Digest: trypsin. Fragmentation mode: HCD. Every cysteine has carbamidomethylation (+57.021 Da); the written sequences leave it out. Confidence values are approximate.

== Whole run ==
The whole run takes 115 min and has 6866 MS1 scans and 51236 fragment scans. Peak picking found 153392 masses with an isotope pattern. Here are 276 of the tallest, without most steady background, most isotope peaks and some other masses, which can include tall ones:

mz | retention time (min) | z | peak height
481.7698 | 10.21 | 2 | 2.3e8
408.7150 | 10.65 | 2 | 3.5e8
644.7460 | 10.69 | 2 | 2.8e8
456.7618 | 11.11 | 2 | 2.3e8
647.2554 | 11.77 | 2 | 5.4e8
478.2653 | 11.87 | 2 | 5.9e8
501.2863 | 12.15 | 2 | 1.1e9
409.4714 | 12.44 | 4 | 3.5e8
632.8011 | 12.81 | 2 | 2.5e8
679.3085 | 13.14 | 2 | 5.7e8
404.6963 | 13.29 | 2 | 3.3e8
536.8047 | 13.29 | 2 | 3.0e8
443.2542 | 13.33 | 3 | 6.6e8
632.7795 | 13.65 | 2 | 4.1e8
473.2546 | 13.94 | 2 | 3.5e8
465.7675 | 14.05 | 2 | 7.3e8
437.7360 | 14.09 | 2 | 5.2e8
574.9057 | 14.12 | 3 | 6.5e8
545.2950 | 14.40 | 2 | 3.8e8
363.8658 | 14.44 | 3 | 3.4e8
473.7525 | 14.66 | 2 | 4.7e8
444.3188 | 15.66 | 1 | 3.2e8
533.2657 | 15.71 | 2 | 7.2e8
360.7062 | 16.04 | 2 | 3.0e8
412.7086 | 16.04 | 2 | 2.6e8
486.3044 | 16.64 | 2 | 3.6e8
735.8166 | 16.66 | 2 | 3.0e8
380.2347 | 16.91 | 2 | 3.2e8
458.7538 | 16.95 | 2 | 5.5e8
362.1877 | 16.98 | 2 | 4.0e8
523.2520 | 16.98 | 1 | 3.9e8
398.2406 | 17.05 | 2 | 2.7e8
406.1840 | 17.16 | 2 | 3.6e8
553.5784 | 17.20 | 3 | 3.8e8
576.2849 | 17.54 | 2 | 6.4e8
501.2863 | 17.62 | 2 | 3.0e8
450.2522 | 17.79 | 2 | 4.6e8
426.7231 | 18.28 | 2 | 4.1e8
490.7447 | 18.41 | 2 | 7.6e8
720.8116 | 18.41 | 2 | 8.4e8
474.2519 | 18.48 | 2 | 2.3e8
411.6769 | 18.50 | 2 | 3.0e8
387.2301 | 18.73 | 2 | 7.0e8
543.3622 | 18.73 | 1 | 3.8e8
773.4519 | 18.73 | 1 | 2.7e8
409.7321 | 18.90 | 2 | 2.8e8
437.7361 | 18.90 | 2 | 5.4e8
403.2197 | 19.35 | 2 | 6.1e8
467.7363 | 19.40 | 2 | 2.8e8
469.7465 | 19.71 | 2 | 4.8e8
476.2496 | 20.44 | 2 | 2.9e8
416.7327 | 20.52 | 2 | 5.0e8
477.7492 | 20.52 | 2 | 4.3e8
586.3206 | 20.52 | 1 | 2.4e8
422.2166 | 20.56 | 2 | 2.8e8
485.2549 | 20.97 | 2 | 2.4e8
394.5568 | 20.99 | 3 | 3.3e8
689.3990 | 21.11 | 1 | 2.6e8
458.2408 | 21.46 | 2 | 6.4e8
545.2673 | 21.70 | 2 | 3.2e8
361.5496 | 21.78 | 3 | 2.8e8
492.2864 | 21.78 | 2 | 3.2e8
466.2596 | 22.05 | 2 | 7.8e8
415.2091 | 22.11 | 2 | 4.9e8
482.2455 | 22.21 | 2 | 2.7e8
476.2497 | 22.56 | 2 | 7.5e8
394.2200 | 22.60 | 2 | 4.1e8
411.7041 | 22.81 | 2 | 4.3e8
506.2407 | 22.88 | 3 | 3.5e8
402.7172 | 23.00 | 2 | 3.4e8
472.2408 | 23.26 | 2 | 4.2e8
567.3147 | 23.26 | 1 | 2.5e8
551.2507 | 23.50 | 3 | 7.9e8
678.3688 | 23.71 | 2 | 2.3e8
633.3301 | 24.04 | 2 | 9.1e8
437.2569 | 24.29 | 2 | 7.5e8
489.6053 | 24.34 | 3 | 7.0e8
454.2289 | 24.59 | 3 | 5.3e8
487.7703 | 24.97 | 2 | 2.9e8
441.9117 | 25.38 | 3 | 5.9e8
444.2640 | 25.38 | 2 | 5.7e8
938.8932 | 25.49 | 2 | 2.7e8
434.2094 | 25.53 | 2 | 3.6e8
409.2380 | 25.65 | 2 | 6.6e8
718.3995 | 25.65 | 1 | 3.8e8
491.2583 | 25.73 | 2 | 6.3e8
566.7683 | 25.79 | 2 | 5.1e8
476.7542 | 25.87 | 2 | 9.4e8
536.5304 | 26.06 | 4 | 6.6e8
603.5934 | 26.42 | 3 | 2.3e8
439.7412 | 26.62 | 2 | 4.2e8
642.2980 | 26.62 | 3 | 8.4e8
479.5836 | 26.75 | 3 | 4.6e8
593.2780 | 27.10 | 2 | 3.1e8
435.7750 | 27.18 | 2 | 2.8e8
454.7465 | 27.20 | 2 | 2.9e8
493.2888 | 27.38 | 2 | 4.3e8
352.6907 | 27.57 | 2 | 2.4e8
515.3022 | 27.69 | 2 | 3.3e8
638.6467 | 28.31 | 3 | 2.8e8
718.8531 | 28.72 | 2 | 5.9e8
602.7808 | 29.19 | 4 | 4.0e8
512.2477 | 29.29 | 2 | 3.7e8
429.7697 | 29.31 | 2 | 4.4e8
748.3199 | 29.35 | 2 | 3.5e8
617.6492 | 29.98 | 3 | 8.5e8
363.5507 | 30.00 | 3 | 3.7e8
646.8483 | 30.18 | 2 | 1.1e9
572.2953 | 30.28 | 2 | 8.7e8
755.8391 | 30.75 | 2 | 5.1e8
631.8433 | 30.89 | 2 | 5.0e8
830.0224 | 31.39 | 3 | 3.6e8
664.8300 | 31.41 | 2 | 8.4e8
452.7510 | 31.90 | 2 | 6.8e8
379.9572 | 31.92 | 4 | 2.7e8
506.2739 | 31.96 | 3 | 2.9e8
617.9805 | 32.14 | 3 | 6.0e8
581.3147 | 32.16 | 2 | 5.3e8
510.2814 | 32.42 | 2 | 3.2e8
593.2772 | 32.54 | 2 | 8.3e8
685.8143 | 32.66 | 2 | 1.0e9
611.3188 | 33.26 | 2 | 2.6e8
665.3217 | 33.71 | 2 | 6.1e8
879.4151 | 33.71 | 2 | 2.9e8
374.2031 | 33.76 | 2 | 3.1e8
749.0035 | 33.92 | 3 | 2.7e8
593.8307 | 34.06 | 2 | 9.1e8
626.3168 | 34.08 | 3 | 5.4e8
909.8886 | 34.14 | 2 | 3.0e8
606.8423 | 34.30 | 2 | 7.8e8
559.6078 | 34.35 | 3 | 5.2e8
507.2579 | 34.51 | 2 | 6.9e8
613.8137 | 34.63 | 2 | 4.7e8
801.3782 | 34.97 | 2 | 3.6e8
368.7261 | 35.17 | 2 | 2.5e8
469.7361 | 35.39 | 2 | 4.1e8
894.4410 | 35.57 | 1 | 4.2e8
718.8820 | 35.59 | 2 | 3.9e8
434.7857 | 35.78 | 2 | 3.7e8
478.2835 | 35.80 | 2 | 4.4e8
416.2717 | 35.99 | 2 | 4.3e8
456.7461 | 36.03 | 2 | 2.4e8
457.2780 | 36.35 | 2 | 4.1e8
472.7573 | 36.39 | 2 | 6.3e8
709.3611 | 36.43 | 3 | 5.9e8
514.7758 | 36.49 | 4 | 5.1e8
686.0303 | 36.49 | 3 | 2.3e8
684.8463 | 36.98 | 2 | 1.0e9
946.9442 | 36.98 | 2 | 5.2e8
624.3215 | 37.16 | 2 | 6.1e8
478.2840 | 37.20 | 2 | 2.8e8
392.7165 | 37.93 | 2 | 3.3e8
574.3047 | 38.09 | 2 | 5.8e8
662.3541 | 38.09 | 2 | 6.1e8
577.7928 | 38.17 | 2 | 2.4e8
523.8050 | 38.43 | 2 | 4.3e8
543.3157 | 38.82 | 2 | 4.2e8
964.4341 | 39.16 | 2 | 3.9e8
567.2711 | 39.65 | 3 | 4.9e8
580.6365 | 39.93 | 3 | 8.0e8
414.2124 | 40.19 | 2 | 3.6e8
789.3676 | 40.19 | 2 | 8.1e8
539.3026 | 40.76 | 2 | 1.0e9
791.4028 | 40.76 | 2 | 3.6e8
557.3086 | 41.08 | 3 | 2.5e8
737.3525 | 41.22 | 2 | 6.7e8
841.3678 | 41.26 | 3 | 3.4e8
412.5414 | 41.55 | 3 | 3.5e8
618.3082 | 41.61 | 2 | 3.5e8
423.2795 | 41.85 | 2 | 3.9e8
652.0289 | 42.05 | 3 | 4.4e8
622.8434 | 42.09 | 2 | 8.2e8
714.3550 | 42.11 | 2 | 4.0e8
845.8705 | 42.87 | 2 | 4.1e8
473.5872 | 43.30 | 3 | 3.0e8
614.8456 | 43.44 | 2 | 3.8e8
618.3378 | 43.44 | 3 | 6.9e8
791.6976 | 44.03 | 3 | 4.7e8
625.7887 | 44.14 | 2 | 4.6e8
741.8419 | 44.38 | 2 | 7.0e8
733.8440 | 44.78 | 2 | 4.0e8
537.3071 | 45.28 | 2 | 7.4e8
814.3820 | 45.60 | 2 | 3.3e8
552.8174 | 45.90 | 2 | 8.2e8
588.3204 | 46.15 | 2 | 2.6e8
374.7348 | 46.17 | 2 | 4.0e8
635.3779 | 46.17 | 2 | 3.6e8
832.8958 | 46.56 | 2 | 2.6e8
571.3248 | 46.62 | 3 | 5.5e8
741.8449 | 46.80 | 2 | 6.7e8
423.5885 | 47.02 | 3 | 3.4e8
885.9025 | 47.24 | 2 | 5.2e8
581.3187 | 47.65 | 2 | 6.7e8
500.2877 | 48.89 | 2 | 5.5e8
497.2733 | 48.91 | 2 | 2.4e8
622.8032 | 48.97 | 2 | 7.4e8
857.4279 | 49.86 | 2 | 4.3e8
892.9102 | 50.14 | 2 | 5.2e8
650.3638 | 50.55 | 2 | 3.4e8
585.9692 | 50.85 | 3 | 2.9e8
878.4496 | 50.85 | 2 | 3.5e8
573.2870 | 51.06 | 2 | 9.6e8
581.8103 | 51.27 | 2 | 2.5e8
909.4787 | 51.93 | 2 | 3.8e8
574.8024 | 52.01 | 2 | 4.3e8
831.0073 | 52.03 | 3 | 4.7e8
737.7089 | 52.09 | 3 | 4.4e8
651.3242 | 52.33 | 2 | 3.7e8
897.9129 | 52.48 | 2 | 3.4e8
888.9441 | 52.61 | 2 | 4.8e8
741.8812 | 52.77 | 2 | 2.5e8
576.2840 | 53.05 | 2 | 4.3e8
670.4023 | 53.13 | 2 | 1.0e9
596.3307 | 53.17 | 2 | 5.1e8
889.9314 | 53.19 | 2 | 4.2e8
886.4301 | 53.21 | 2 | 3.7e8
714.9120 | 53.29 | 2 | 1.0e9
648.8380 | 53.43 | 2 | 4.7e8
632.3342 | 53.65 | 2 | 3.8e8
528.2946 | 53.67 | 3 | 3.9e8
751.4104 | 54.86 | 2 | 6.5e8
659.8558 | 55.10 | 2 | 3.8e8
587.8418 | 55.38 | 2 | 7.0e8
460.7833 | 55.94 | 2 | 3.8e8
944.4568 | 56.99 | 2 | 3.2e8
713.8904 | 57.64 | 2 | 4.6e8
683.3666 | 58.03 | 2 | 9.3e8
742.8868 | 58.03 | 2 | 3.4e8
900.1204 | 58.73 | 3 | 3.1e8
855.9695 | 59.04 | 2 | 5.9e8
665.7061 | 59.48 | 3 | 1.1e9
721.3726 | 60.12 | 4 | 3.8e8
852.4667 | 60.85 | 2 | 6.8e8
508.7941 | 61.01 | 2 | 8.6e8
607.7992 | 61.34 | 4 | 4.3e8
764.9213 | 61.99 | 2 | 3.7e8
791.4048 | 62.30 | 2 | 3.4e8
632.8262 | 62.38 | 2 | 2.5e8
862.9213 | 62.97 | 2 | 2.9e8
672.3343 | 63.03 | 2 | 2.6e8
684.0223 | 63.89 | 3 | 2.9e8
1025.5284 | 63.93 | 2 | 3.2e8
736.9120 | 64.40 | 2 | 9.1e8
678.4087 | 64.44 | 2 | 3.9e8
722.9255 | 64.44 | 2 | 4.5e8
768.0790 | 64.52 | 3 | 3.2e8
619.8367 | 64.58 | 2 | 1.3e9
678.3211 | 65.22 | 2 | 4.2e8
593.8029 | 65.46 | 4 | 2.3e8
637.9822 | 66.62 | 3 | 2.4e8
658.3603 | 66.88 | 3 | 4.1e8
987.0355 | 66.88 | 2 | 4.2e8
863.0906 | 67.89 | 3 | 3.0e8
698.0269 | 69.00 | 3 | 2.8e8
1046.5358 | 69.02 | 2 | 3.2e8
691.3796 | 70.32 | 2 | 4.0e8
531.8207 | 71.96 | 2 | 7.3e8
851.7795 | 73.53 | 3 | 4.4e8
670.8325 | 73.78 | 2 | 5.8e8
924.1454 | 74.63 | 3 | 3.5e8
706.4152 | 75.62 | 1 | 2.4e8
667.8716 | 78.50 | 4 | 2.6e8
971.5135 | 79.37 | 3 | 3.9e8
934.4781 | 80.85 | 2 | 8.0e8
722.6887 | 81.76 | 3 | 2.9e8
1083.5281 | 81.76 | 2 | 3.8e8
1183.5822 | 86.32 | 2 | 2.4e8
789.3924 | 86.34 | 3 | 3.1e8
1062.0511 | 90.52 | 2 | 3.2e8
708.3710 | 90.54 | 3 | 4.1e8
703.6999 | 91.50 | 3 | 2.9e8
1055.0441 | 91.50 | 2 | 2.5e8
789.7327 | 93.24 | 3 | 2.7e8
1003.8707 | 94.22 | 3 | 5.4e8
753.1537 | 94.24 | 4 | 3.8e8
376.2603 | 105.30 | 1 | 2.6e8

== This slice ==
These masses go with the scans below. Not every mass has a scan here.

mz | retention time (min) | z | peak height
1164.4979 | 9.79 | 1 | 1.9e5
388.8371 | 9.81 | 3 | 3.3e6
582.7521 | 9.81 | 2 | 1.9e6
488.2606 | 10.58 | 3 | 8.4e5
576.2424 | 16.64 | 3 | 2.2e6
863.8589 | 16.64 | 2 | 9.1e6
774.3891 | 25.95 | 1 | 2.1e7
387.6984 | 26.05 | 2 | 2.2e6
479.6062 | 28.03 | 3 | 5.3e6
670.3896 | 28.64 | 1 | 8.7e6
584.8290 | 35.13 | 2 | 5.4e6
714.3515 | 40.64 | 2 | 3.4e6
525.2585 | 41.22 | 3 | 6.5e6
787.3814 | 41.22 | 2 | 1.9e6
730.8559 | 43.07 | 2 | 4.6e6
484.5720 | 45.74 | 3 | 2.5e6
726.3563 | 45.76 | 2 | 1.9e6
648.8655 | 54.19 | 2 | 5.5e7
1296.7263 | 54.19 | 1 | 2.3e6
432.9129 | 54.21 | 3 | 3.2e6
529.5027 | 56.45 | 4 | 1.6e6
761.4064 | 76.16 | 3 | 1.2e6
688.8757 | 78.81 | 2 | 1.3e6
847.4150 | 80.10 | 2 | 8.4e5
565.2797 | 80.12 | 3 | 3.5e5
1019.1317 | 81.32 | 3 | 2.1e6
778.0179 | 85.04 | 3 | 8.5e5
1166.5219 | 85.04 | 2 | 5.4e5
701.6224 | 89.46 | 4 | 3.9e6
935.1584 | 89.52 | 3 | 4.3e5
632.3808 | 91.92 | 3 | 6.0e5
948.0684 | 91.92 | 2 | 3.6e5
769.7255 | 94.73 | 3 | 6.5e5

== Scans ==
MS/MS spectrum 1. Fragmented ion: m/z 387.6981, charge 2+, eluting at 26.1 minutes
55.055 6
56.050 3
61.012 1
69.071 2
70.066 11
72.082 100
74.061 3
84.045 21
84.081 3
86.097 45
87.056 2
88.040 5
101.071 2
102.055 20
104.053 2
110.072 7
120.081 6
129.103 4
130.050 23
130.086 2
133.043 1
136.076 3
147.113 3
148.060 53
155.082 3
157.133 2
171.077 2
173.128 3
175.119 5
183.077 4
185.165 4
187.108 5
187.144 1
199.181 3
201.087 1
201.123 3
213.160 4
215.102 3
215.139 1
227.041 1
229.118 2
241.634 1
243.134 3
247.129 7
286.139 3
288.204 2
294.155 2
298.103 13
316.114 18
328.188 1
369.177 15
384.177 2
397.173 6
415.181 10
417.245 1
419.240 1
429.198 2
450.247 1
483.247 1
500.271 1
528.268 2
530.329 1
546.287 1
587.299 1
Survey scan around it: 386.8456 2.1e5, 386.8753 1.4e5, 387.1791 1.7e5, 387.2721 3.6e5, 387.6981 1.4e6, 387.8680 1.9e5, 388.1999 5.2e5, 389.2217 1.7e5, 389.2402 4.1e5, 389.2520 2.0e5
Peptide call: EADVIVE - 98%
Annotated peaks: 72.082 -> imm(V) | 84.045 -> imm(E-18) | 86.097 -> imm(L/I) | 88.040 -> imm(D) | 102.055 -> a1 | 130.050 -> y1-18 | 148.060 -> y1 | 183.077 -> b2-18 | 185.165 -> int VI-28 | 187.108 -> int DV-28 | 201.087 -> b2 | 213.160 -> int VI | 215.102 -> int DV | 229.118 -> y2-18 | 247.129 -> y2 | 286.139 -> int ADV | 298.103 -> b3-18 | 316.114 -> b3 | 328.188 -> int DVI | 397.173 -> b4-18 | 415.181 -> b4 | 500.271 -> a5 | 528.268 -> b5

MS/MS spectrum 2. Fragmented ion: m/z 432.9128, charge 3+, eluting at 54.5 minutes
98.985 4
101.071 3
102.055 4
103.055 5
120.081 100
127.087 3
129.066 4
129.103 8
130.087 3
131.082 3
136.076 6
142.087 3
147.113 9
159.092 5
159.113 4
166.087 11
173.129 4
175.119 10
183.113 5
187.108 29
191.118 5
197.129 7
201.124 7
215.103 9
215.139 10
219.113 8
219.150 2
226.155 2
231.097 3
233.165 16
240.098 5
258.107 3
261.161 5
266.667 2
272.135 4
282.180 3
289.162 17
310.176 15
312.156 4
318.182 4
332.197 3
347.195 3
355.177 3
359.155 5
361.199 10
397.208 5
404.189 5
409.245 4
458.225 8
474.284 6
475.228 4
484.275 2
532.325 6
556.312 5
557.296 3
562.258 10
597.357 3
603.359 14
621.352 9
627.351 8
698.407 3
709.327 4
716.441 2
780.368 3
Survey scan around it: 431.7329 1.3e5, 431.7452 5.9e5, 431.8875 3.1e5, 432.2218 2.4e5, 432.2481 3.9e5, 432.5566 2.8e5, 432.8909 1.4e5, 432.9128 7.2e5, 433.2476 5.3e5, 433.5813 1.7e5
Peptide call: VTEQVLAFVYK - 99%
Annotated peaks: 101.071 -> imm(Q) | 102.055 -> imm(E) | 120.081 -> imm(F) | 129.103 -> y1-18 | 130.087 -> y1-17 | 136.076 -> imm(Y) | 147.113 -> y1 | 173.129 -> a2 | 183.113 -> b2-18 | 201.124 -> b2 | 310.176 -> y2 | 312.156 -> b3-18 | 318.182 -> int AFV | 332.197 -> int LAF | 359.155 -> int TEQ | 409.245 -> y3 | 458.225 -> b4 | 556.312 -> y4 | 557.296 -> b5 | 627.351 -> y5
Looks chimeric with: DVLSVAFSADNR [z=3] - 175.119 -> y1 | 215.103 -> b2 | 289.162 -> y2 | 404.189 -> y3 | 475.228 -> y4 | 562.258 -> y5 | 709.327 -> y6 | 780.368 -> y7

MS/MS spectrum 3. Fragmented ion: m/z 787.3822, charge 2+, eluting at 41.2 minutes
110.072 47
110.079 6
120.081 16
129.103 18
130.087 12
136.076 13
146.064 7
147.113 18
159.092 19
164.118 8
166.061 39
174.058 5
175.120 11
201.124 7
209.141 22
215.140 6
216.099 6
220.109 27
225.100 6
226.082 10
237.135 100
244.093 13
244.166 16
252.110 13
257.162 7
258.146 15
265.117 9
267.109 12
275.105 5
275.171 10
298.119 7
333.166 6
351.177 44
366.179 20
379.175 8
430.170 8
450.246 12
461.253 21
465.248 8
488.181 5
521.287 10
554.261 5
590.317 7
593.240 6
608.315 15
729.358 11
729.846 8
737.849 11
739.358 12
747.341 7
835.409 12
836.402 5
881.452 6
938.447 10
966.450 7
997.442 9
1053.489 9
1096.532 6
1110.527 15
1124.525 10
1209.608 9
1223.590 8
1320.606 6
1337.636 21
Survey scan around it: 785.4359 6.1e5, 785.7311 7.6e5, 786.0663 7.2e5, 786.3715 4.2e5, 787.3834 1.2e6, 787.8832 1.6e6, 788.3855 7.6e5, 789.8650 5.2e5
Peptide call: VHNVADAQMFWQK - 99%
Annotated peaks: 110.072 -> imm(H) | 120.081 -> imm(F) | 129.103 -> y1-18 | 130.087 -> y1-17 | 147.113 -> y1 | 159.092 -> imm(W) | 209.141 -> a2 | 237.135 -> b2 | 252.110 -> int HN | 257.162 -> y2-18 | 258.146 -> y2-17 | 275.171 -> y2 | 333.166 -> b3-18 | 351.177 -> b3 | 450.246 -> b4 | 461.253 -> y3 | 521.287 -> b5 | 608.315 -> y4 | 737.849 -> y12^2 | 739.358 -> y5 | 835.409 -> b8 | 938.447 -> y7 | 966.450 -> b9 | 1053.489 -> y8 | 1124.525 -> y9 | 1223.590 -> y10 | 1320.606 -> y11-17 | 1337.636 -> y11

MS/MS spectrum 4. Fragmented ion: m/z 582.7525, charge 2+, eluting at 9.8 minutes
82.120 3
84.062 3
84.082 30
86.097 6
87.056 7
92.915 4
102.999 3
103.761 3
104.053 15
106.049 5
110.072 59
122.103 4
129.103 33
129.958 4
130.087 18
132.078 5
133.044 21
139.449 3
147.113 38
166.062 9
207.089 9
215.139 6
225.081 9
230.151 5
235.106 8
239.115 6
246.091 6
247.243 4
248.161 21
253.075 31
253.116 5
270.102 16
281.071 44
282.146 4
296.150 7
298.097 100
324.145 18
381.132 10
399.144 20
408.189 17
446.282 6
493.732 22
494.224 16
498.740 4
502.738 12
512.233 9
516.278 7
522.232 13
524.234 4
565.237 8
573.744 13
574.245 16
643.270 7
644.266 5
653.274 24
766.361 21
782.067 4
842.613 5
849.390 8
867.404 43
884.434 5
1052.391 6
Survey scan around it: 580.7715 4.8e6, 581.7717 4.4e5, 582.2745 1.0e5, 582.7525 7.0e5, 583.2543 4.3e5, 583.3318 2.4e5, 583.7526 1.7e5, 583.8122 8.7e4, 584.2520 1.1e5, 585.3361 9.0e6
Peptide call: CHTIMNCTK - 99%
Annotated peaks: 84.082 -> imm(K-17) | 86.097 -> imm(L/I) | 87.056 -> imm(N) | 104.053 -> imm(M) | 110.072 -> imm(H) | 129.103 -> y1-18 | 130.087 -> y1-17 | 133.044 -> a1 | 147.113 -> y1 | 215.139 -> int TI | 230.151 -> y2-18 | 239.115 -> int HT | 246.091 -> int MN | 248.161 -> y2 | 270.102 -> a2 | 298.097 -> b2 | 381.132 -> b3-18 | 399.144 -> b3 | 408.189 -> y3 | 493.732 -> y8-18^2 | 494.224 -> b4-18 | 502.738 -> y8^2 | 512.233 -> b4 | 522.232 -> y4 | 573.744 -> precursor-18^2 | 574.245 -> precursor-17^2 | 643.270 -> b5 | 653.274 -> y5 | 766.361 -> y6 | 849.390 -> y7-18 | 867.404 -> y7

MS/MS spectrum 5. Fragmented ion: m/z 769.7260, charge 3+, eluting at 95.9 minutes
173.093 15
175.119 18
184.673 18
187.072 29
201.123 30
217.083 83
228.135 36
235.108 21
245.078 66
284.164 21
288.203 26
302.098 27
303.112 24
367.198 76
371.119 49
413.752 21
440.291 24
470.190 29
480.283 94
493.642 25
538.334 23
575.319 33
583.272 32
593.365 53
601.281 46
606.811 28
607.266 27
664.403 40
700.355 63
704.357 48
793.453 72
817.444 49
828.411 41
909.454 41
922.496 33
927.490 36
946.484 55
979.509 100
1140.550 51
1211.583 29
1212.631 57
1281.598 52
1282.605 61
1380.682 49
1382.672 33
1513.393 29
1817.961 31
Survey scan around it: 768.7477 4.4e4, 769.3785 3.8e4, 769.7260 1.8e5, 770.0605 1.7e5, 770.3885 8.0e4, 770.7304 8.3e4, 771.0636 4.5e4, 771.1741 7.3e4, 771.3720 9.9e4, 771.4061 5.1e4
Peptide call: DEGSVLVQVVAACGEEAILGYK - 99%
Annotated peaks: 187.072 -> int EG | 217.083 -> a2 | 228.135 -> int VQ | 245.078 -> b2 | 302.098 -> b3 | 303.112 -> int AAC | 367.198 -> y3 | 371.119 -> b4-18 | 470.190 -> b5-18 | 480.283 -> y4 | 583.272 -> b6-18 | 593.365 -> y5 | 601.281 -> b6 | 664.403 -> y6 | 700.355 -> b7 | 793.453 -> y7 | 828.411 -> b8 | 922.496 -> y8 | 927.490 -> b9 | 979.509 -> y9 | 1380.682 -> y13

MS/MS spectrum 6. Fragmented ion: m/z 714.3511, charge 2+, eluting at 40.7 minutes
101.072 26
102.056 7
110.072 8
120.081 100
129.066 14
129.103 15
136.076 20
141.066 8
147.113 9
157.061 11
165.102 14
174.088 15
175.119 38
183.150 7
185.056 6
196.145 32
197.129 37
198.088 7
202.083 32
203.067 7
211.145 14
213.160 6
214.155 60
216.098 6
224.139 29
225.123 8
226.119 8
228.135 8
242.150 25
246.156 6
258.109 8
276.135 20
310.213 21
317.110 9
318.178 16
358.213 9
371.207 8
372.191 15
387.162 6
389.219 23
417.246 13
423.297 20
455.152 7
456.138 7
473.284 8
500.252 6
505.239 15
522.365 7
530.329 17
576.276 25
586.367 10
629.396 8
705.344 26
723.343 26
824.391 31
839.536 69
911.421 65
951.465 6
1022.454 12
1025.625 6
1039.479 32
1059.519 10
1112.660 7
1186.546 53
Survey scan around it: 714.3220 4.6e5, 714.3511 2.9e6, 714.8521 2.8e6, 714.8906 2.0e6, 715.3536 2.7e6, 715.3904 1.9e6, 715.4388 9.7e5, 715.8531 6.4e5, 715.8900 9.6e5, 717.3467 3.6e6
Peptide call: QLFQSTFATNDR - 99%
Annotated peaks: 101.072 -> a1 | 120.081 -> imm(F) | 175.119 -> y1 | 198.088 -> int QS-18 | 214.155 -> a2 | 216.098 -> int QS | 224.139 -> b2-18 | 225.123 -> b2-17 | 242.150 -> b2 | 276.135 -> int FQ | 371.207 -> b3-18 | 372.191 -> b3-17 | 387.162 -> y3-17 | 389.219 -> b3 | 500.252 -> b4-17 | 505.239 -> y4 | 576.276 -> y5 | 723.343 -> y6 | 824.391 -> y7 | 911.421 -> y8 | 1022.454 -> y9-17 | 1039.479 -> y9 | 1186.546 -> y10
Looks chimeric with: NSDSSVPIVLVGNK [z=2] - 147.113 -> y1 | 202.083 -> b2 | 317.110 -> b3 | 318.178 -> y3 | 417.246 -> y4 | 530.329 -> y5 | 629.396 -> y6 | 839.536 -> y8

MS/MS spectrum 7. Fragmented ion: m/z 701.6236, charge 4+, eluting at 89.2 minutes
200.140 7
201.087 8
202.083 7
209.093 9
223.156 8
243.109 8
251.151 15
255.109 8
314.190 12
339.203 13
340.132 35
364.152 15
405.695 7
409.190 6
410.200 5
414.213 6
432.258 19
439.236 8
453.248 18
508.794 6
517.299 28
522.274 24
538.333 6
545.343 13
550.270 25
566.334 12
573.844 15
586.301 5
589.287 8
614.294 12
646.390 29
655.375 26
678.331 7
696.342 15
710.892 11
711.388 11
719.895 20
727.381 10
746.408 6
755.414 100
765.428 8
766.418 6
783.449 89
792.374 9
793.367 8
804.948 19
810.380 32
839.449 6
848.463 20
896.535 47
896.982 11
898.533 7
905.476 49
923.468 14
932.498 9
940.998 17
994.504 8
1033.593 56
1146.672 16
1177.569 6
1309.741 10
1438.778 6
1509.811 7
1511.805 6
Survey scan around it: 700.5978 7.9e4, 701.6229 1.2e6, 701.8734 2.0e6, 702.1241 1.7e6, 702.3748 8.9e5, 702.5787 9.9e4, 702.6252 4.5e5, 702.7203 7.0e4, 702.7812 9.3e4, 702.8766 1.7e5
Peptide call: EPMPIQNIANSVAEYIHIHTLGISR - 99%
Annotated peaks: 201.087 -> int AE | 202.083 -> int NS | 209.093 -> b2-18 | 223.156 -> int IH-28 | 243.109 -> int QN | 251.151 -> int IH | 339.203 -> int PIQ | 340.132 -> b3-18 | 364.152 -> int AEY | 414.213 -> int YIH | 432.258 -> y4 | 439.236 -> int PMPI | 453.248 -> int PIQN | 517.299 -> y9^2 | 545.343 -> y5 | 550.270 -> b5-18 | 566.334 -> int PIQNI | 573.844 -> y10^2 | 646.390 -> y6 | 655.375 -> y11^2 | 678.331 -> b6-18 | 696.342 -> b6 | 710.892 -> y12-18^2 | 711.388 -> y12-17^2 | 719.895 -> y12^2 | 746.408 -> y13-18^2 | 755.414 -> y13^2 | 766.418 -> y7-17 | 783.449 -> y7 | 792.374 -> b7-18 | 804.948 -> y14^2 | 810.380 -> b7 | 848.463 -> y15^2 | 896.535 -> y8 | 923.468 -> b8 | 932.498 -> y17-17^2 | 940.998 -> y17^2 | 994.504 -> b9 | 1033.593 -> y9 | 1146.672 -> y10 | 1177.569 -> b11-18 | 1309.741 -> y11 | 1438.778 -> y12 | 1509.811 -> y13

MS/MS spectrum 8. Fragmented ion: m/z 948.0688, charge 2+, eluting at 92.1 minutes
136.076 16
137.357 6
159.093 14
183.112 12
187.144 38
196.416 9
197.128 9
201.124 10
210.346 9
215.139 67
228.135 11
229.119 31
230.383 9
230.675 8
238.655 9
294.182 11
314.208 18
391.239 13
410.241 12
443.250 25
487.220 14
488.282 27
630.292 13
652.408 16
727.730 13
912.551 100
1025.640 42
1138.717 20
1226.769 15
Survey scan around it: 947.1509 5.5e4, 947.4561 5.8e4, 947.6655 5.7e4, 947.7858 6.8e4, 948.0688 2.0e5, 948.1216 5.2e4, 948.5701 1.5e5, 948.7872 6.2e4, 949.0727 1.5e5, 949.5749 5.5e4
Peptide call: TLVELNSIIPTLLNLNK - 90%
Annotated peaks: 183.112 -> int SI-18 | 187.144 -> a2 | 197.128 -> b2-18 | 201.124 -> int SI | 215.139 -> b2 | 228.135 -> int LN | 229.119 -> int VE | 314.208 -> b3 | 443.250 -> b4 | 488.282 -> y4 | 912.551 -> y8 | 1025.640 -> y9 | 1138.717 -> y10

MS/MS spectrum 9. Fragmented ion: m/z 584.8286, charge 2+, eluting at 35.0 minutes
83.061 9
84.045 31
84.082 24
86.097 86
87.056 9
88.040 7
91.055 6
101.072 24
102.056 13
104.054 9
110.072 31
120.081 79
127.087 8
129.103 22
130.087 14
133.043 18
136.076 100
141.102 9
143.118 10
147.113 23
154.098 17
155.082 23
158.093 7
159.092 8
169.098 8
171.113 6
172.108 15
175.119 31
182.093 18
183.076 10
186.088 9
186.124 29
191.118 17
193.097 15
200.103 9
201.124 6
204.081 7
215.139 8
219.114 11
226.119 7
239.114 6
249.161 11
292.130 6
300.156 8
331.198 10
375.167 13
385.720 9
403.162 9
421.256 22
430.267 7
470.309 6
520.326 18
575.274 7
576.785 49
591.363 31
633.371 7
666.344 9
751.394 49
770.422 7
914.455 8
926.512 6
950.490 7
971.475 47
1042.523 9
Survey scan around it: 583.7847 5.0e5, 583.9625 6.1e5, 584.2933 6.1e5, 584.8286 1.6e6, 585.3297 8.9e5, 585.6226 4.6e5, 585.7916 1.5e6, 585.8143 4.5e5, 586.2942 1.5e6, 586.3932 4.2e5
Peptide call: IEGVHYVVPR - 85%; other - 15%
Annotated peaks: 84.045 -> imm(E-18) | 86.097 -> imm(L/I) | 102.056 -> imm(E) | 110.072 -> imm(H) | 136.076 -> imm(Y) | 158.093 -> y1-17 | 175.119 -> y1 | 215.139 -> a2 | 300.156 -> b3 | 385.720 -> y6^2 | 470.309 -> y4 | 633.371 -> y5

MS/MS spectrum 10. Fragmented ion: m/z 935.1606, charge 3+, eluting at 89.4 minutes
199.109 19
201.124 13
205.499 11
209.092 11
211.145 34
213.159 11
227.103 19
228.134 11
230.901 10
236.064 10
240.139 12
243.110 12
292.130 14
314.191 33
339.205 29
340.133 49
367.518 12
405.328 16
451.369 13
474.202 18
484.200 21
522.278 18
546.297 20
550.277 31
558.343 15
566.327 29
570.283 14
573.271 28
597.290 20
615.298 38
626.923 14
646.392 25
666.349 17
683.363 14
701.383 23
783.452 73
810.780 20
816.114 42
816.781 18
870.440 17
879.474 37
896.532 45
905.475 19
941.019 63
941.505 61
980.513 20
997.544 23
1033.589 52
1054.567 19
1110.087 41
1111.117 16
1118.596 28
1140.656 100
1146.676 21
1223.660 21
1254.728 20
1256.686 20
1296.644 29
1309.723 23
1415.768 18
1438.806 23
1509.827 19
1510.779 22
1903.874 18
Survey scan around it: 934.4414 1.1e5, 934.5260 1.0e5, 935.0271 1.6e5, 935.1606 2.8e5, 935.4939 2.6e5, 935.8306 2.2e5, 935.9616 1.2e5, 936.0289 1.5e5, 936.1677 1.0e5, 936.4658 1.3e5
The same neutral mass as scan 7, in a different charge state and at about the same time. Recurring here: scan 7's y7, y8, y9, y10, y11, y12, y13 and y17^2.
Peptide call: EPMPIQNIANSVAEYIHIHTLGISR - 99%
Annotated peaks: 199.109 -> a2 | 209.092 -> b2-18 | 227.103 -> b2 | 339.205 -> int PIQ | 340.133 -> b3-18 | 550.277 -> b5-18 | 566.327 -> int PIQNI | 646.392 -> y6 | 783.452 -> y7 | 816.114 -> y22^3 | 896.532 -> y8 | 905.475 -> y16^2 | 941.019 -> y17^2 | 997.544 -> y18^2 | 1033.589 -> y9 | 1054.567 -> y19^2 | 1110.087 -> y20-17^2 | 1118.596 -> y20^2 | 1146.676 -> y10 | 1223.660 -> y22^2 | 1309.723 -> y11 | 1438.806 -> y12 | 1509.827 -> y13

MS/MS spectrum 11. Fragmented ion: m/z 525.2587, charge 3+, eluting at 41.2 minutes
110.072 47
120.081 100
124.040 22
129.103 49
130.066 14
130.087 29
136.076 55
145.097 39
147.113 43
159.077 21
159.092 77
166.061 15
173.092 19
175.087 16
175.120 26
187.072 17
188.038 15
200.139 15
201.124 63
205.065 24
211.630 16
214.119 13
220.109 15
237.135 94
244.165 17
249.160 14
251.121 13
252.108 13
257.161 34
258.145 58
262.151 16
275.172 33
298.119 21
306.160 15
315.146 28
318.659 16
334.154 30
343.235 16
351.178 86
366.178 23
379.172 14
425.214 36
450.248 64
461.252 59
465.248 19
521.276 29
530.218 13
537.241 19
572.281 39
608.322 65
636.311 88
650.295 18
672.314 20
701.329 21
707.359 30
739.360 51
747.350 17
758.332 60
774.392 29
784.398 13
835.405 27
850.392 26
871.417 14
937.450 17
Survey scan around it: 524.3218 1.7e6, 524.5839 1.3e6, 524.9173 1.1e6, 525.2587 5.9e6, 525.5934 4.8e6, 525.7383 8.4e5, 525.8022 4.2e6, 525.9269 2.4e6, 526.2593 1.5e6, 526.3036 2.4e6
The same neutral mass as scan 3, at another charge and at about the same time. Shared peaks include that scan's b3, b4, b8, y1, y2, y3, y4 and y5.
Peptide call: VHNVADAQMFWQK - 99%
Annotated peaks: 110.072 -> imm(H) | 120.081 -> imm(F) | 129.103 -> y1-18 | 130.087 -> y1-17 | 147.113 -> y1 | 159.077 -> int AD-28 | 159.092 -> imm(W) | 187.072 -> int AD | 214.119 -> int NV | 237.135 -> b2 | 252.108 -> int HN | 257.161 -> y2-18 | 258.145 -> y2-17 | 275.172 -> y2 | 315.146 -> int WQ | 318.659 -> b6^2 | 334.154 -> b3-17 | 351.178 -> b3 | 450.248 -> b4 | 461.252 -> y3 | 608.322 -> y4 | 636.311 -> b6 | 739.360 -> y5 | 835.405 -> b8 | 850.392 -> y6-17

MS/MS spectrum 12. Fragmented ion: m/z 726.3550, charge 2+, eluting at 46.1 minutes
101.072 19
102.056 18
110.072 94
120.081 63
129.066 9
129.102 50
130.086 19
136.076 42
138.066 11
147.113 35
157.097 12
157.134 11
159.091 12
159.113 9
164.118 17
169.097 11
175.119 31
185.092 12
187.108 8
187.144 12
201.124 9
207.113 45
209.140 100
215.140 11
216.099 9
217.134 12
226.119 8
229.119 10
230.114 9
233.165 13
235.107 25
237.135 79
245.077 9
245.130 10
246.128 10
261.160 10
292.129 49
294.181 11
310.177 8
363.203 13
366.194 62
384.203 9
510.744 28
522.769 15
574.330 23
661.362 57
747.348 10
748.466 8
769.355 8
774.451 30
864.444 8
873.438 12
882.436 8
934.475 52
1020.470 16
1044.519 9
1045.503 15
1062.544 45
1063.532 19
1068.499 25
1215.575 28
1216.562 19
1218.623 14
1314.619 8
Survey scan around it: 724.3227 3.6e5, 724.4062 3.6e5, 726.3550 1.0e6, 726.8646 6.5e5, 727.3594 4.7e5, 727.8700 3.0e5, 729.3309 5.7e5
Peptide call: HVFPSFDQEAFK - 90%
Annotated peaks: 101.072 -> imm(Q) | 102.056 -> imm(E) | 110.072 -> imm(H) | 120.081 -> imm(F) | 129.102 -> y1-18 | 130.086 -> y1-17 | 147.113 -> y1 | 209.140 -> a2 | 237.135 -> b2 | 294.181 -> y2 | 366.194 -> b3-18 | 384.203 -> b3 | 1068.499 -> y9 | 1215.575 -> y10
Looks chimeric with: SFGVQCLSGTGALR [z=2] - 175.119 -> y1 | 235.107 -> b2 | 292.129 -> b3 | 574.330 -> y6 | 661.362 -> y7 | 774.451 -> y8 | 934.475 -> y9 | 1062.544 -> y10 | 1218.623 -> y12

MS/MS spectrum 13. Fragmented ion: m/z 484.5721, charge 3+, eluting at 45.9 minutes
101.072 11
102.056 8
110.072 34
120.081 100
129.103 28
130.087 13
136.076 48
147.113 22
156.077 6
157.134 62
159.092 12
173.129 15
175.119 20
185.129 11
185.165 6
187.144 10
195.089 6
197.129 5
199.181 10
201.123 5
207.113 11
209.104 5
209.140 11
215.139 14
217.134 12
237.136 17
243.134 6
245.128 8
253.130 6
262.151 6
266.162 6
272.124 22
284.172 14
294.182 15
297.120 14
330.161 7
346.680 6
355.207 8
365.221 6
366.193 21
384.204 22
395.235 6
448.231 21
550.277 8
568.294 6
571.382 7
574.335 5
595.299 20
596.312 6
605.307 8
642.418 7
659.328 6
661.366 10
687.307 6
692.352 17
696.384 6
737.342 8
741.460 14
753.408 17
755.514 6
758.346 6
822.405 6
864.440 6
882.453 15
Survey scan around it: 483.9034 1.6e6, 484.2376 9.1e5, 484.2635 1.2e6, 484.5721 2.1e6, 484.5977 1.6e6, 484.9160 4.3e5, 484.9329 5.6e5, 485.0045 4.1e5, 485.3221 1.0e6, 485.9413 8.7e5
Same neutral mass as scan 12, at another charge and at about the same time. Shared peaks include that scan's b2, b3, y1 and y2.
Peptide call: HVFPSFDQEAFK - 99%
Annotated peaks: 101.072 -> imm(Q) | 102.056 -> imm(E) | 110.072 -> imm(H) | 120.081 -> imm(F) | 129.103 -> y1-18 | 130.087 -> y1-17 | 147.113 -> y1 | 209.140 -> a2 | 237.136 -> b2 | 294.182 -> y2 | 365.221 -> y3 | 366.193 -> b3-18 | 384.204 -> b3 | 550.277 -> b5-18 | 568.294 -> b5 | 737.342 -> y6

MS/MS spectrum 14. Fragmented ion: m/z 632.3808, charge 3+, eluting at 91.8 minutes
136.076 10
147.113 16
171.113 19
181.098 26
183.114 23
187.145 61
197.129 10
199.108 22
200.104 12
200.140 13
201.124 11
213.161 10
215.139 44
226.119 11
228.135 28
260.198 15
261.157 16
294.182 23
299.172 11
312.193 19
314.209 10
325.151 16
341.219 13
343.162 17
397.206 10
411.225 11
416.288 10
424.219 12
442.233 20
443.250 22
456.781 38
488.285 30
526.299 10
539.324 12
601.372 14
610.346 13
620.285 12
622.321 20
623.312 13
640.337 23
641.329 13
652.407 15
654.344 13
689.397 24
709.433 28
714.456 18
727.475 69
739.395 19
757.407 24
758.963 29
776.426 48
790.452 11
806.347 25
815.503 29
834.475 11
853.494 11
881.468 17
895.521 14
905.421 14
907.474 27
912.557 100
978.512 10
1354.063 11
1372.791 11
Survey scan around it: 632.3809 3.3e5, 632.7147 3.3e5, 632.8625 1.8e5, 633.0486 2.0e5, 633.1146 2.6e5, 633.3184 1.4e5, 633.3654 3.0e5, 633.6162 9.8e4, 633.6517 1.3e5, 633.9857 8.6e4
Same neutral mass as scan 8, at another charge and at about the same time. Shared peaks include that scan's b2, b3, b4, y4 and y8.
Peptide call: TLVELNSIIPTLLNLNK - 99%
Annotated peaks: 147.113 -> y1 | 187.145 -> a2 | 197.129 -> b2-18 | 215.139 -> b2 | 261.157 -> y2 | 294.182 -> int IPT-18 | 312.193 -> int IPT | 314.209 -> b3 | 341.219 -> int LLN | 443.250 -> b4 | 456.781 -> y8^2 | 488.285 -> y4 | 539.324 -> int PTLLN | 601.372 -> y5 | 652.407 -> int PTLLNL | 714.456 -> y6 | 739.395 -> b7-18 | 757.407 -> b7 | 815.503 -> y7 | 895.521 -> y8-17 | 912.557 -> y8

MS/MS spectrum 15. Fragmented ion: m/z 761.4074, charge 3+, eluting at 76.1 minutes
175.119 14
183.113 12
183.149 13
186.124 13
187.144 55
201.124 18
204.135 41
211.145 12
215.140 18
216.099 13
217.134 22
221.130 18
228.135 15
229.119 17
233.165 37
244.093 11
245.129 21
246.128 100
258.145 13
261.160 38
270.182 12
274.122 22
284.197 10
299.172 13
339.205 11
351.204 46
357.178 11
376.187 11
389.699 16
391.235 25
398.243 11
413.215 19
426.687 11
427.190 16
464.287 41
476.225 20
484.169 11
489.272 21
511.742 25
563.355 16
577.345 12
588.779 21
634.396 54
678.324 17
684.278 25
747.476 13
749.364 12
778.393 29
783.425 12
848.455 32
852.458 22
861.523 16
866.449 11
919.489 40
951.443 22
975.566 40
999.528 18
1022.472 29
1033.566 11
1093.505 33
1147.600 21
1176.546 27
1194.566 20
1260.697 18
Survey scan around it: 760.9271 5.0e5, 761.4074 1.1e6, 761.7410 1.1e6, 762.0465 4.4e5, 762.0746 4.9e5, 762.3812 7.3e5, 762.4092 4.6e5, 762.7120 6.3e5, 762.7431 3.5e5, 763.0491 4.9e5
Peptide call: CLGESHPAVAATLNNLAVLFGK - 99%
Annotated peaks: 186.124 -> y2-18 | 187.144 -> int TL-28 | 204.135 -> y2 | 215.140 -> int TL | 228.135 -> int LN | 233.165 -> int LF-28 | 246.128 -> a2 | 261.160 -> int LF | 274.122 -> b2 | 284.197 -> int LAV | 299.172 -> int NLA | 339.205 -> int PAVA | 351.204 -> y3 | 398.243 -> int NLAV | 413.215 -> int NNLA | 426.687 -> b8^2 | 464.287 -> y4 | 476.225 -> b9^2 | 511.742 -> b10^2 | 563.355 -> y5 | 588.779 -> b12-18^2 | 634.396 -> y6 | 684.278 -> b6 | 747.476 -> y7 | 861.523 -> y8 | 951.443 -> b9 | 975.566 -> y9 | 1022.472 -> b10 | 1093.505 -> b11 | 1176.546 -> b12-18 | 1194.566 -> b12

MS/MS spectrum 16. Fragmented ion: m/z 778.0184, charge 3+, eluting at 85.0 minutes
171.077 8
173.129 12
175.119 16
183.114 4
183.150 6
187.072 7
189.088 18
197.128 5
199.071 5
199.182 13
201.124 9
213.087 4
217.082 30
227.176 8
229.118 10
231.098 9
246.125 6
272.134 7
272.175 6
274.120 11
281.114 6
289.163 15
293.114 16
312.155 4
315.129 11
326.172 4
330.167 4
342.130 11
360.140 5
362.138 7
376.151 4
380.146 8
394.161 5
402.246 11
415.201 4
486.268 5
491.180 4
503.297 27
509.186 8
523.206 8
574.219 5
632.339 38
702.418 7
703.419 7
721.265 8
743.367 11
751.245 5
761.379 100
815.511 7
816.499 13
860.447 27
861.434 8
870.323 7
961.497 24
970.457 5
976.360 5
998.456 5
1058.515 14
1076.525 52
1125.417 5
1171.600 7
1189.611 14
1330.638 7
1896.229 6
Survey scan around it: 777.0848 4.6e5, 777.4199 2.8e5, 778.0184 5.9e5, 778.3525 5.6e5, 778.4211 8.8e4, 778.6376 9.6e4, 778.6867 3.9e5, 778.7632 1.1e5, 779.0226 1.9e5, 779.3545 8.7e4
Peptide call: SEYETEMSWLDTVEETINR - 99%
Annotated peaks: 173.129 -> int TV-28 | 175.119 -> y1 | 183.114 -> int TV-18 | 189.088 -> a2 | 199.071 -> b2-18 | 201.124 -> int TV | 213.087 -> int ET-18 | 217.082 -> b2 | 229.118 -> int LD | 231.098 -> int ET | 246.125 -> int SW-28 | 272.134 -> y2-17 | 274.120 -> int SW | 289.163 -> y2 | 293.114 -> int EY | 312.155 -> int LDT-18 | 330.167 -> int LDT | 342.130 -> int ETE-18 | 360.140 -> int ETE | 362.138 -> b3-18 | 376.151 -> int YET-18 | 380.146 -> b3 | 394.161 -> int YET | 402.246 -> y3 | 415.201 -> int WLD | 486.268 -> y4-17 | 491.180 -> b4-18 | 503.297 -> y4 | 509.186 -> b4 | 523.206 -> int EYET | 632.339 -> y5 | 721.265 -> b6-18 | 743.367 -> y6-18 | 761.379 -> y6 | 860.447 -> y7 | 870.323 -> b7 | 961.497 -> y8 | 1058.515 -> y9-18 | 1076.525 -> y9 | 1125.417 -> b9-18 | 1171.600 -> y10-18 | 1189.611 -> y10

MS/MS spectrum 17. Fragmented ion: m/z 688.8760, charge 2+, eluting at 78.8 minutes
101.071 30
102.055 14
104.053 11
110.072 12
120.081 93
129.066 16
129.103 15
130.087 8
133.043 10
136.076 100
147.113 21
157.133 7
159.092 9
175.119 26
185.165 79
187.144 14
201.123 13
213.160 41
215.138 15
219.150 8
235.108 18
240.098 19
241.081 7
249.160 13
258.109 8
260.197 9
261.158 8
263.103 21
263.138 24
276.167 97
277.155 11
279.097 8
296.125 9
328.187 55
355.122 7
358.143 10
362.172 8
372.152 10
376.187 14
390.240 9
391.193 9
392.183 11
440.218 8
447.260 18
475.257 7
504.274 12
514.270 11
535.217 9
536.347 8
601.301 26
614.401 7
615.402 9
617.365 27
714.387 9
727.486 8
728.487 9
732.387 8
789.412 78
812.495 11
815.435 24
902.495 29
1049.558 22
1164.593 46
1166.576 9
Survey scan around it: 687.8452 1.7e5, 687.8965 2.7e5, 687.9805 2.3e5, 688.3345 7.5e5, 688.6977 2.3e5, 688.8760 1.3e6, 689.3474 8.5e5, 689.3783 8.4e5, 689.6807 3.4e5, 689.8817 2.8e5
Peptide call: LVDFIGDILDTR - 99%
Annotated peaks: 120.081 -> imm(F) | 175.119 -> y1 | 185.165 -> a2 | 213.160 -> b2 | 235.108 -> int DF-28 | 261.158 -> int FI | 263.103 -> int DF | 276.167 -> y2 | 328.187 -> b3 | 362.172 -> int VDF | 376.187 -> int DFI | 391.193 -> y3 | 447.260 -> a4 | 475.257 -> b4 | 504.274 -> y4 | 617.365 -> y5 | 714.387 -> y6-18 | 732.387 -> y6 | 789.412 -> y7 | 902.495 -> y8 | 1049.558 -> y9 | 1164.593 -> y10

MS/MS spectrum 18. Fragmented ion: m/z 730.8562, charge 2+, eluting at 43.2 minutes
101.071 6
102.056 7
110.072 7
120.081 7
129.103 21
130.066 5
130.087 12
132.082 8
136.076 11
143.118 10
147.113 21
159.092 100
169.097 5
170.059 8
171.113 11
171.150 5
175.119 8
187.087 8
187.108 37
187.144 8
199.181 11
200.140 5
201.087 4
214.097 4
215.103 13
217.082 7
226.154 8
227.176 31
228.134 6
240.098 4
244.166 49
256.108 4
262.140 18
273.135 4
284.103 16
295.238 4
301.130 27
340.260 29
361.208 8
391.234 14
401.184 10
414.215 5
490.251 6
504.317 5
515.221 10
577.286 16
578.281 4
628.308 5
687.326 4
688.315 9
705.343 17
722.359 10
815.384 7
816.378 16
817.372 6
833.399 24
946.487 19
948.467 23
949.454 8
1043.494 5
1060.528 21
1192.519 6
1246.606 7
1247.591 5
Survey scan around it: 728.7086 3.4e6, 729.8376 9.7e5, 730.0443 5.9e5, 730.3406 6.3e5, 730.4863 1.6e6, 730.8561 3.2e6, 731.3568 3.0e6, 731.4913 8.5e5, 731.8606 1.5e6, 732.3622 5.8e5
Peptide call: DVWNIQQSEVDK - 99%
Annotated peaks: 101.071 -> imm(Q) | 102.056 -> imm(E) | 129.103 -> y1-18 | 130.087 -> y1-17 | 147.113 -> y1 | 159.092 -> imm(W) | 187.108 -> a2 | 200.140 -> int NI-28 | 215.103 -> b2 | 217.082 -> int SE | 228.134 -> int NI | 262.140 -> y2 | 273.135 -> int WN-28 | 301.130 -> int WN | 361.208 -> y3 | 401.184 -> b3 | 414.215 -> int WNI | 490.251 -> y4 | 515.221 -> b4 | 577.286 -> y5 | 628.308 -> b5 | 687.326 -> y6-18 | 688.315 -> y6-17 | 705.343 -> y6 | 815.384 -> y7-18 | 816.378 -> y7-17 | 833.399 -> y7 | 946.487 -> y8 | 1043.494 -> y9-17 | 1060.528 -> y9 | 1246.606 -> y10

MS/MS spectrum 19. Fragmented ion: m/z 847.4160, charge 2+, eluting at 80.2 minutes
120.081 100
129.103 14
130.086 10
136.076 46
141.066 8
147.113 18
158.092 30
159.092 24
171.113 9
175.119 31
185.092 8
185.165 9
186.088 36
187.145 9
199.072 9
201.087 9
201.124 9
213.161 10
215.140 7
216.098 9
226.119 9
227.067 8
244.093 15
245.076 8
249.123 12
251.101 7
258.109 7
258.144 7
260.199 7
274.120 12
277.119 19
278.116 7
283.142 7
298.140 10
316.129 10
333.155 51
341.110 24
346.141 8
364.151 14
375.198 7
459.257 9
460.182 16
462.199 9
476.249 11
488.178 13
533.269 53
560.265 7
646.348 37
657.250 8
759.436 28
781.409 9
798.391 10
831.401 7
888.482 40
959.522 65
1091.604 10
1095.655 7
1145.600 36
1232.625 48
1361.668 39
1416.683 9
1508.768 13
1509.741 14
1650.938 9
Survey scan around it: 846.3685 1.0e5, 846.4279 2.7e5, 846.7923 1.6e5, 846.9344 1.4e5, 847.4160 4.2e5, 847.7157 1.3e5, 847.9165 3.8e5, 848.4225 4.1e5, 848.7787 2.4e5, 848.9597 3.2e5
Peptide call: NAFESWAELLGTAER - 99%
Annotated peaks: 120.081 -> imm(F) | 158.092 -> a2 | 159.092 -> imm(W) | 171.113 -> int LG | 175.119 -> y1 | 186.088 -> b2 | 201.087 -> int AE | 249.123 -> int FE-28 | 274.120 -> int SW | 277.119 -> int FE | 316.129 -> b3-17 | 333.155 -> b3 | 346.141 -> int FES-18 | 364.151 -> int FES | 375.198 -> y3 | 462.199 -> b4 | 476.249 -> y4 | 533.269 -> y5 | 646.348 -> y6 | 759.436 -> y7 | 888.482 -> y8 | 959.522 -> y9 | 1145.600 -> y10 | 1232.625 -> y11 | 1361.668 -> y12

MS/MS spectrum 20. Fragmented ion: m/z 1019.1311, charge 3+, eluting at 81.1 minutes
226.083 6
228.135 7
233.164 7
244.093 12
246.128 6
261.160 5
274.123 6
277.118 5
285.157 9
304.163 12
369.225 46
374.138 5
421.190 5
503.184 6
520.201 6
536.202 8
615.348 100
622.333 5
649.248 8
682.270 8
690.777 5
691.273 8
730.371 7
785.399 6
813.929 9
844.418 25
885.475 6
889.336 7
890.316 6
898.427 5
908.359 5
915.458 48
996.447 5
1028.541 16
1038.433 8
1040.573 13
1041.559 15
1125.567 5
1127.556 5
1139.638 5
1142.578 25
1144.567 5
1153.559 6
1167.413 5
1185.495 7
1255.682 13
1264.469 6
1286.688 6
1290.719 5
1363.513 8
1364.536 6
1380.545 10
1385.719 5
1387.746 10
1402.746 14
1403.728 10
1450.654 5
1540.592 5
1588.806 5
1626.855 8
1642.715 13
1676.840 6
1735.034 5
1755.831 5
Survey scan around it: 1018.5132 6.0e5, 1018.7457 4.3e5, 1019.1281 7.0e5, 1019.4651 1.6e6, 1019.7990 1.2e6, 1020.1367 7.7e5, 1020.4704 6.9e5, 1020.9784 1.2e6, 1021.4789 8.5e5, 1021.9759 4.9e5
Peptide call: QDFEENGSMENVCLFLNLANDPTIER - 99%
Annotated peaks: 226.083 -> b2-18 | 228.135 -> int LN | 233.164 -> int LF-28 | 244.093 -> b2 | 246.128 -> int CL-28 | 261.160 -> int LF | 274.123 -> int CL | 277.118 -> int FE | 304.163 -> y2 | 374.138 -> b3-17 | 421.190 -> int CLF | 503.184 -> b4-17 | 520.201 -> b4 | 615.348 -> y5 | 649.248 -> b5 | 730.371 -> y6 | 844.418 -> y7 | 889.336 -> b8-18 | 890.316 -> b8-17 | 898.427 -> y8-17 | 915.458 -> y8 | 1028.541 -> y9 | 1125.567 -> y10-17 | 1142.578 -> y10 | 1167.413 -> b10 | 1255.682 -> y11 | 1363.513 -> b12-17 | 1380.545 -> b12 | 1385.719 -> y12-17 | 1402.746 -> y12 | 1540.592 -> b13

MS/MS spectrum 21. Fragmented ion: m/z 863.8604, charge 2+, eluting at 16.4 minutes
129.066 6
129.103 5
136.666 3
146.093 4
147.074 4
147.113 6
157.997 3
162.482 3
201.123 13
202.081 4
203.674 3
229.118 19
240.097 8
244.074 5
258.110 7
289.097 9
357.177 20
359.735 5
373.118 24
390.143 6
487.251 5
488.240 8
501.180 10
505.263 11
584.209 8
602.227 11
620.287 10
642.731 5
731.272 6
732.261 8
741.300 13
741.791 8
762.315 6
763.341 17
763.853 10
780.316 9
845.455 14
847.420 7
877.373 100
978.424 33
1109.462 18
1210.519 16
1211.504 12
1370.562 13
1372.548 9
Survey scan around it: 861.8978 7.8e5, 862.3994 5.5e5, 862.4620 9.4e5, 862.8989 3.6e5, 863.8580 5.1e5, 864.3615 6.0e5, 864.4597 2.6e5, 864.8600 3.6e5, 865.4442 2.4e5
Peptide call: VEQCTMTPCDQTEK - 99%
Annotated peaks: 129.103 -> y1-18 | 147.113 -> y1 | 201.123 -> a2 | 229.118 -> b2 | 240.097 -> int EQ-18 | 258.110 -> int EQ | 289.097 -> int QC | 357.177 -> b3 | 373.118 -> int PCD | 390.143 -> int QCT | 487.251 -> y4-18 | 488.240 -> y4-17 | 501.180 -> int PCDQ | 505.263 -> y4 | 602.227 -> int PCDQT | 620.287 -> y5 | 731.272 -> int PCDQTE | 732.261 -> b6-17 | 741.300 -> y12-17^2 | 762.315 -> y6-18 | 780.316 -> y6 | 877.373 -> y7 | 978.424 -> y8 | 1109.462 -> y9 | 1210.519 -> y10

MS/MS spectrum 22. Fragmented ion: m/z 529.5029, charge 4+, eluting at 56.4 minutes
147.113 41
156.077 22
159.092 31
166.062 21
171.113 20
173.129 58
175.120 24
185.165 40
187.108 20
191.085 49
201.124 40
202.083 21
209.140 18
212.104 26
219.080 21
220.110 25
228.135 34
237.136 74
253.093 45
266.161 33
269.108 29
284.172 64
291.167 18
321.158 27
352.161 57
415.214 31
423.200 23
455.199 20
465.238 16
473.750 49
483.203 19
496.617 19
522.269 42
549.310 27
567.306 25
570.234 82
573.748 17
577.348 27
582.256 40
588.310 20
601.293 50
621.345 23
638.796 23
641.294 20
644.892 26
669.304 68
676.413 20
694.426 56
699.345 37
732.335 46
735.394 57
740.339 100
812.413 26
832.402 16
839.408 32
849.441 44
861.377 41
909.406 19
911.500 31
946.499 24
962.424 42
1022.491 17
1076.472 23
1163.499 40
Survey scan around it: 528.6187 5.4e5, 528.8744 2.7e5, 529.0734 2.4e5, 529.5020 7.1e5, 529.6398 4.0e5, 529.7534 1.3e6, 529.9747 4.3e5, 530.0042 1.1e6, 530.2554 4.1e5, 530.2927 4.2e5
Peptide call: SMVHDVAVLSNTEMWMHK - 99%
Annotated peaks: 147.113 -> y1 | 159.092 -> imm(W) | 191.085 -> a2 | 219.080 -> b2 | 266.161 -> y2-18 | 284.172 -> y2 | 352.161 -> int VHD | 415.214 -> y3 | 423.200 -> int HDVA | 483.203 -> int MVHD | 570.234 -> b5 | 582.256 -> y9^2 | 601.293 -> y4 | 638.796 -> y10^2 | 669.304 -> b6 | 732.335 -> y5 | 740.339 -> b7 | 839.408 -> b8 | 861.377 -> y6 | 962.424 -> y7 | 1076.472 -> y8 | 1163.499 -> y9

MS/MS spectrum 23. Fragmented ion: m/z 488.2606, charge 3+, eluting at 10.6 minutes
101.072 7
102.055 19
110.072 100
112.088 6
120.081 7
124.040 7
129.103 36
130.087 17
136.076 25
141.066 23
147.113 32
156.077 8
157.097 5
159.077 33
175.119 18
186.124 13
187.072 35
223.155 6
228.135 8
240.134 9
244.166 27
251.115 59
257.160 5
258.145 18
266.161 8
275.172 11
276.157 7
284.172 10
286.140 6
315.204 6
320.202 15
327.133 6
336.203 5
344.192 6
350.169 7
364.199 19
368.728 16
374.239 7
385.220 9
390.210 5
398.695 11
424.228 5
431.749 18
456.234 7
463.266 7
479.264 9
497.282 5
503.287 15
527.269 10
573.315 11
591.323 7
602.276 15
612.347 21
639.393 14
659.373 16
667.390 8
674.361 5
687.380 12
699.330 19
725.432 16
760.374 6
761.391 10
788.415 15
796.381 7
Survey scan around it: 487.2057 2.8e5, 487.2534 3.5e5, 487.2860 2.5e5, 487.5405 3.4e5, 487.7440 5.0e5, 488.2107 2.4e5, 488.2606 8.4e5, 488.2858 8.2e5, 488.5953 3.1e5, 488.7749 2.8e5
Peptide call: RKPDGLPPPGGDEK - 90%
Annotated peaks: 102.055 -> imm(E) | 112.088 -> imm(R-17) | 129.103 -> y1-18 | 130.087 -> y1-17 | 147.113 -> y1 | 258.145 -> y2-18 | 276.157 -> y2 | 350.169 -> y7^2 | 398.695 -> y8^2 | 497.282 -> b4 | 602.276 -> y6 | 639.393 -> a6 | 667.390 -> b6 | 699.330 -> y7 | 796.381 -> y8

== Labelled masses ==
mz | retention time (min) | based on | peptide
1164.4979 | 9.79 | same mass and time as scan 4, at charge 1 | CHTIMNCTK
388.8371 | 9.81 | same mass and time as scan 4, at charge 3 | CHTIMNCTK
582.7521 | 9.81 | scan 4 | CHTIMNCTK
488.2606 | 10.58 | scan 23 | RKPDGLPPPGGDEK
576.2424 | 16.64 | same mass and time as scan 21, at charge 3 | VEQCTMTPCDQTEK
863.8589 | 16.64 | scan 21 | VEQCTMTPCDQTEK
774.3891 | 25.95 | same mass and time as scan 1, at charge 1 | EADVIVE
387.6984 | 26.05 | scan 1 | EADVIVE
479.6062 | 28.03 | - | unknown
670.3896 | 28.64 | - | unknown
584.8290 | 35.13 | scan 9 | IEGVHYVVPR
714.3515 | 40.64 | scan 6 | QLFQSTFATNDR
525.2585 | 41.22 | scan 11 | VHNVADAQMFWQK
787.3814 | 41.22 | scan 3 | VHNVADAQMFWQK
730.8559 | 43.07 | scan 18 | DVWNIQQSEVDK
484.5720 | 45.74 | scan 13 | HVFPSFDQEAFK
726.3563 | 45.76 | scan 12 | HVFPSFDQEAFK
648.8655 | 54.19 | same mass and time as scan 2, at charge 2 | VTEQVLAFVYK
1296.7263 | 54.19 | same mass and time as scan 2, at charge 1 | VTEQVLAFVYK
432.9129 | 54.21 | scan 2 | VTEQVLAFVYK
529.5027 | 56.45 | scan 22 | SMVHDVAVLSNTEMWMHK
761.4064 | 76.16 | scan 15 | CLGESHPAVAATLNNLAVLFGK
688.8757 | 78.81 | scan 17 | LVDFIGDILDTR
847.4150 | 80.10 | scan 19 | NAFESWAELLGTAER
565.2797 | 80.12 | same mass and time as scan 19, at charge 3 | NAFESWAELLGTAER
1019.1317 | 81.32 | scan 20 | QDFEENGSMENVCLFLNLANDPTIER
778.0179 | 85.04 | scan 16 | SEYETEMSWLDTVEETINR
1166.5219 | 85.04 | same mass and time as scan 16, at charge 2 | SEYETEMSWLDTVEETINR
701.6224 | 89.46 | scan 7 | EPMPIQNIANSVAEYIHIHTLGISR
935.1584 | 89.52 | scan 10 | EPMPIQNIANSVAEYIHIHTLGISR
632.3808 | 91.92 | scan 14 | TLVELNSIIPTLLNLNK
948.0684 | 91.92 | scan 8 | TLVELNSIIPTLLNLNK
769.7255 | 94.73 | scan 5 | DEGSVLVQVVAACGEEAILGYK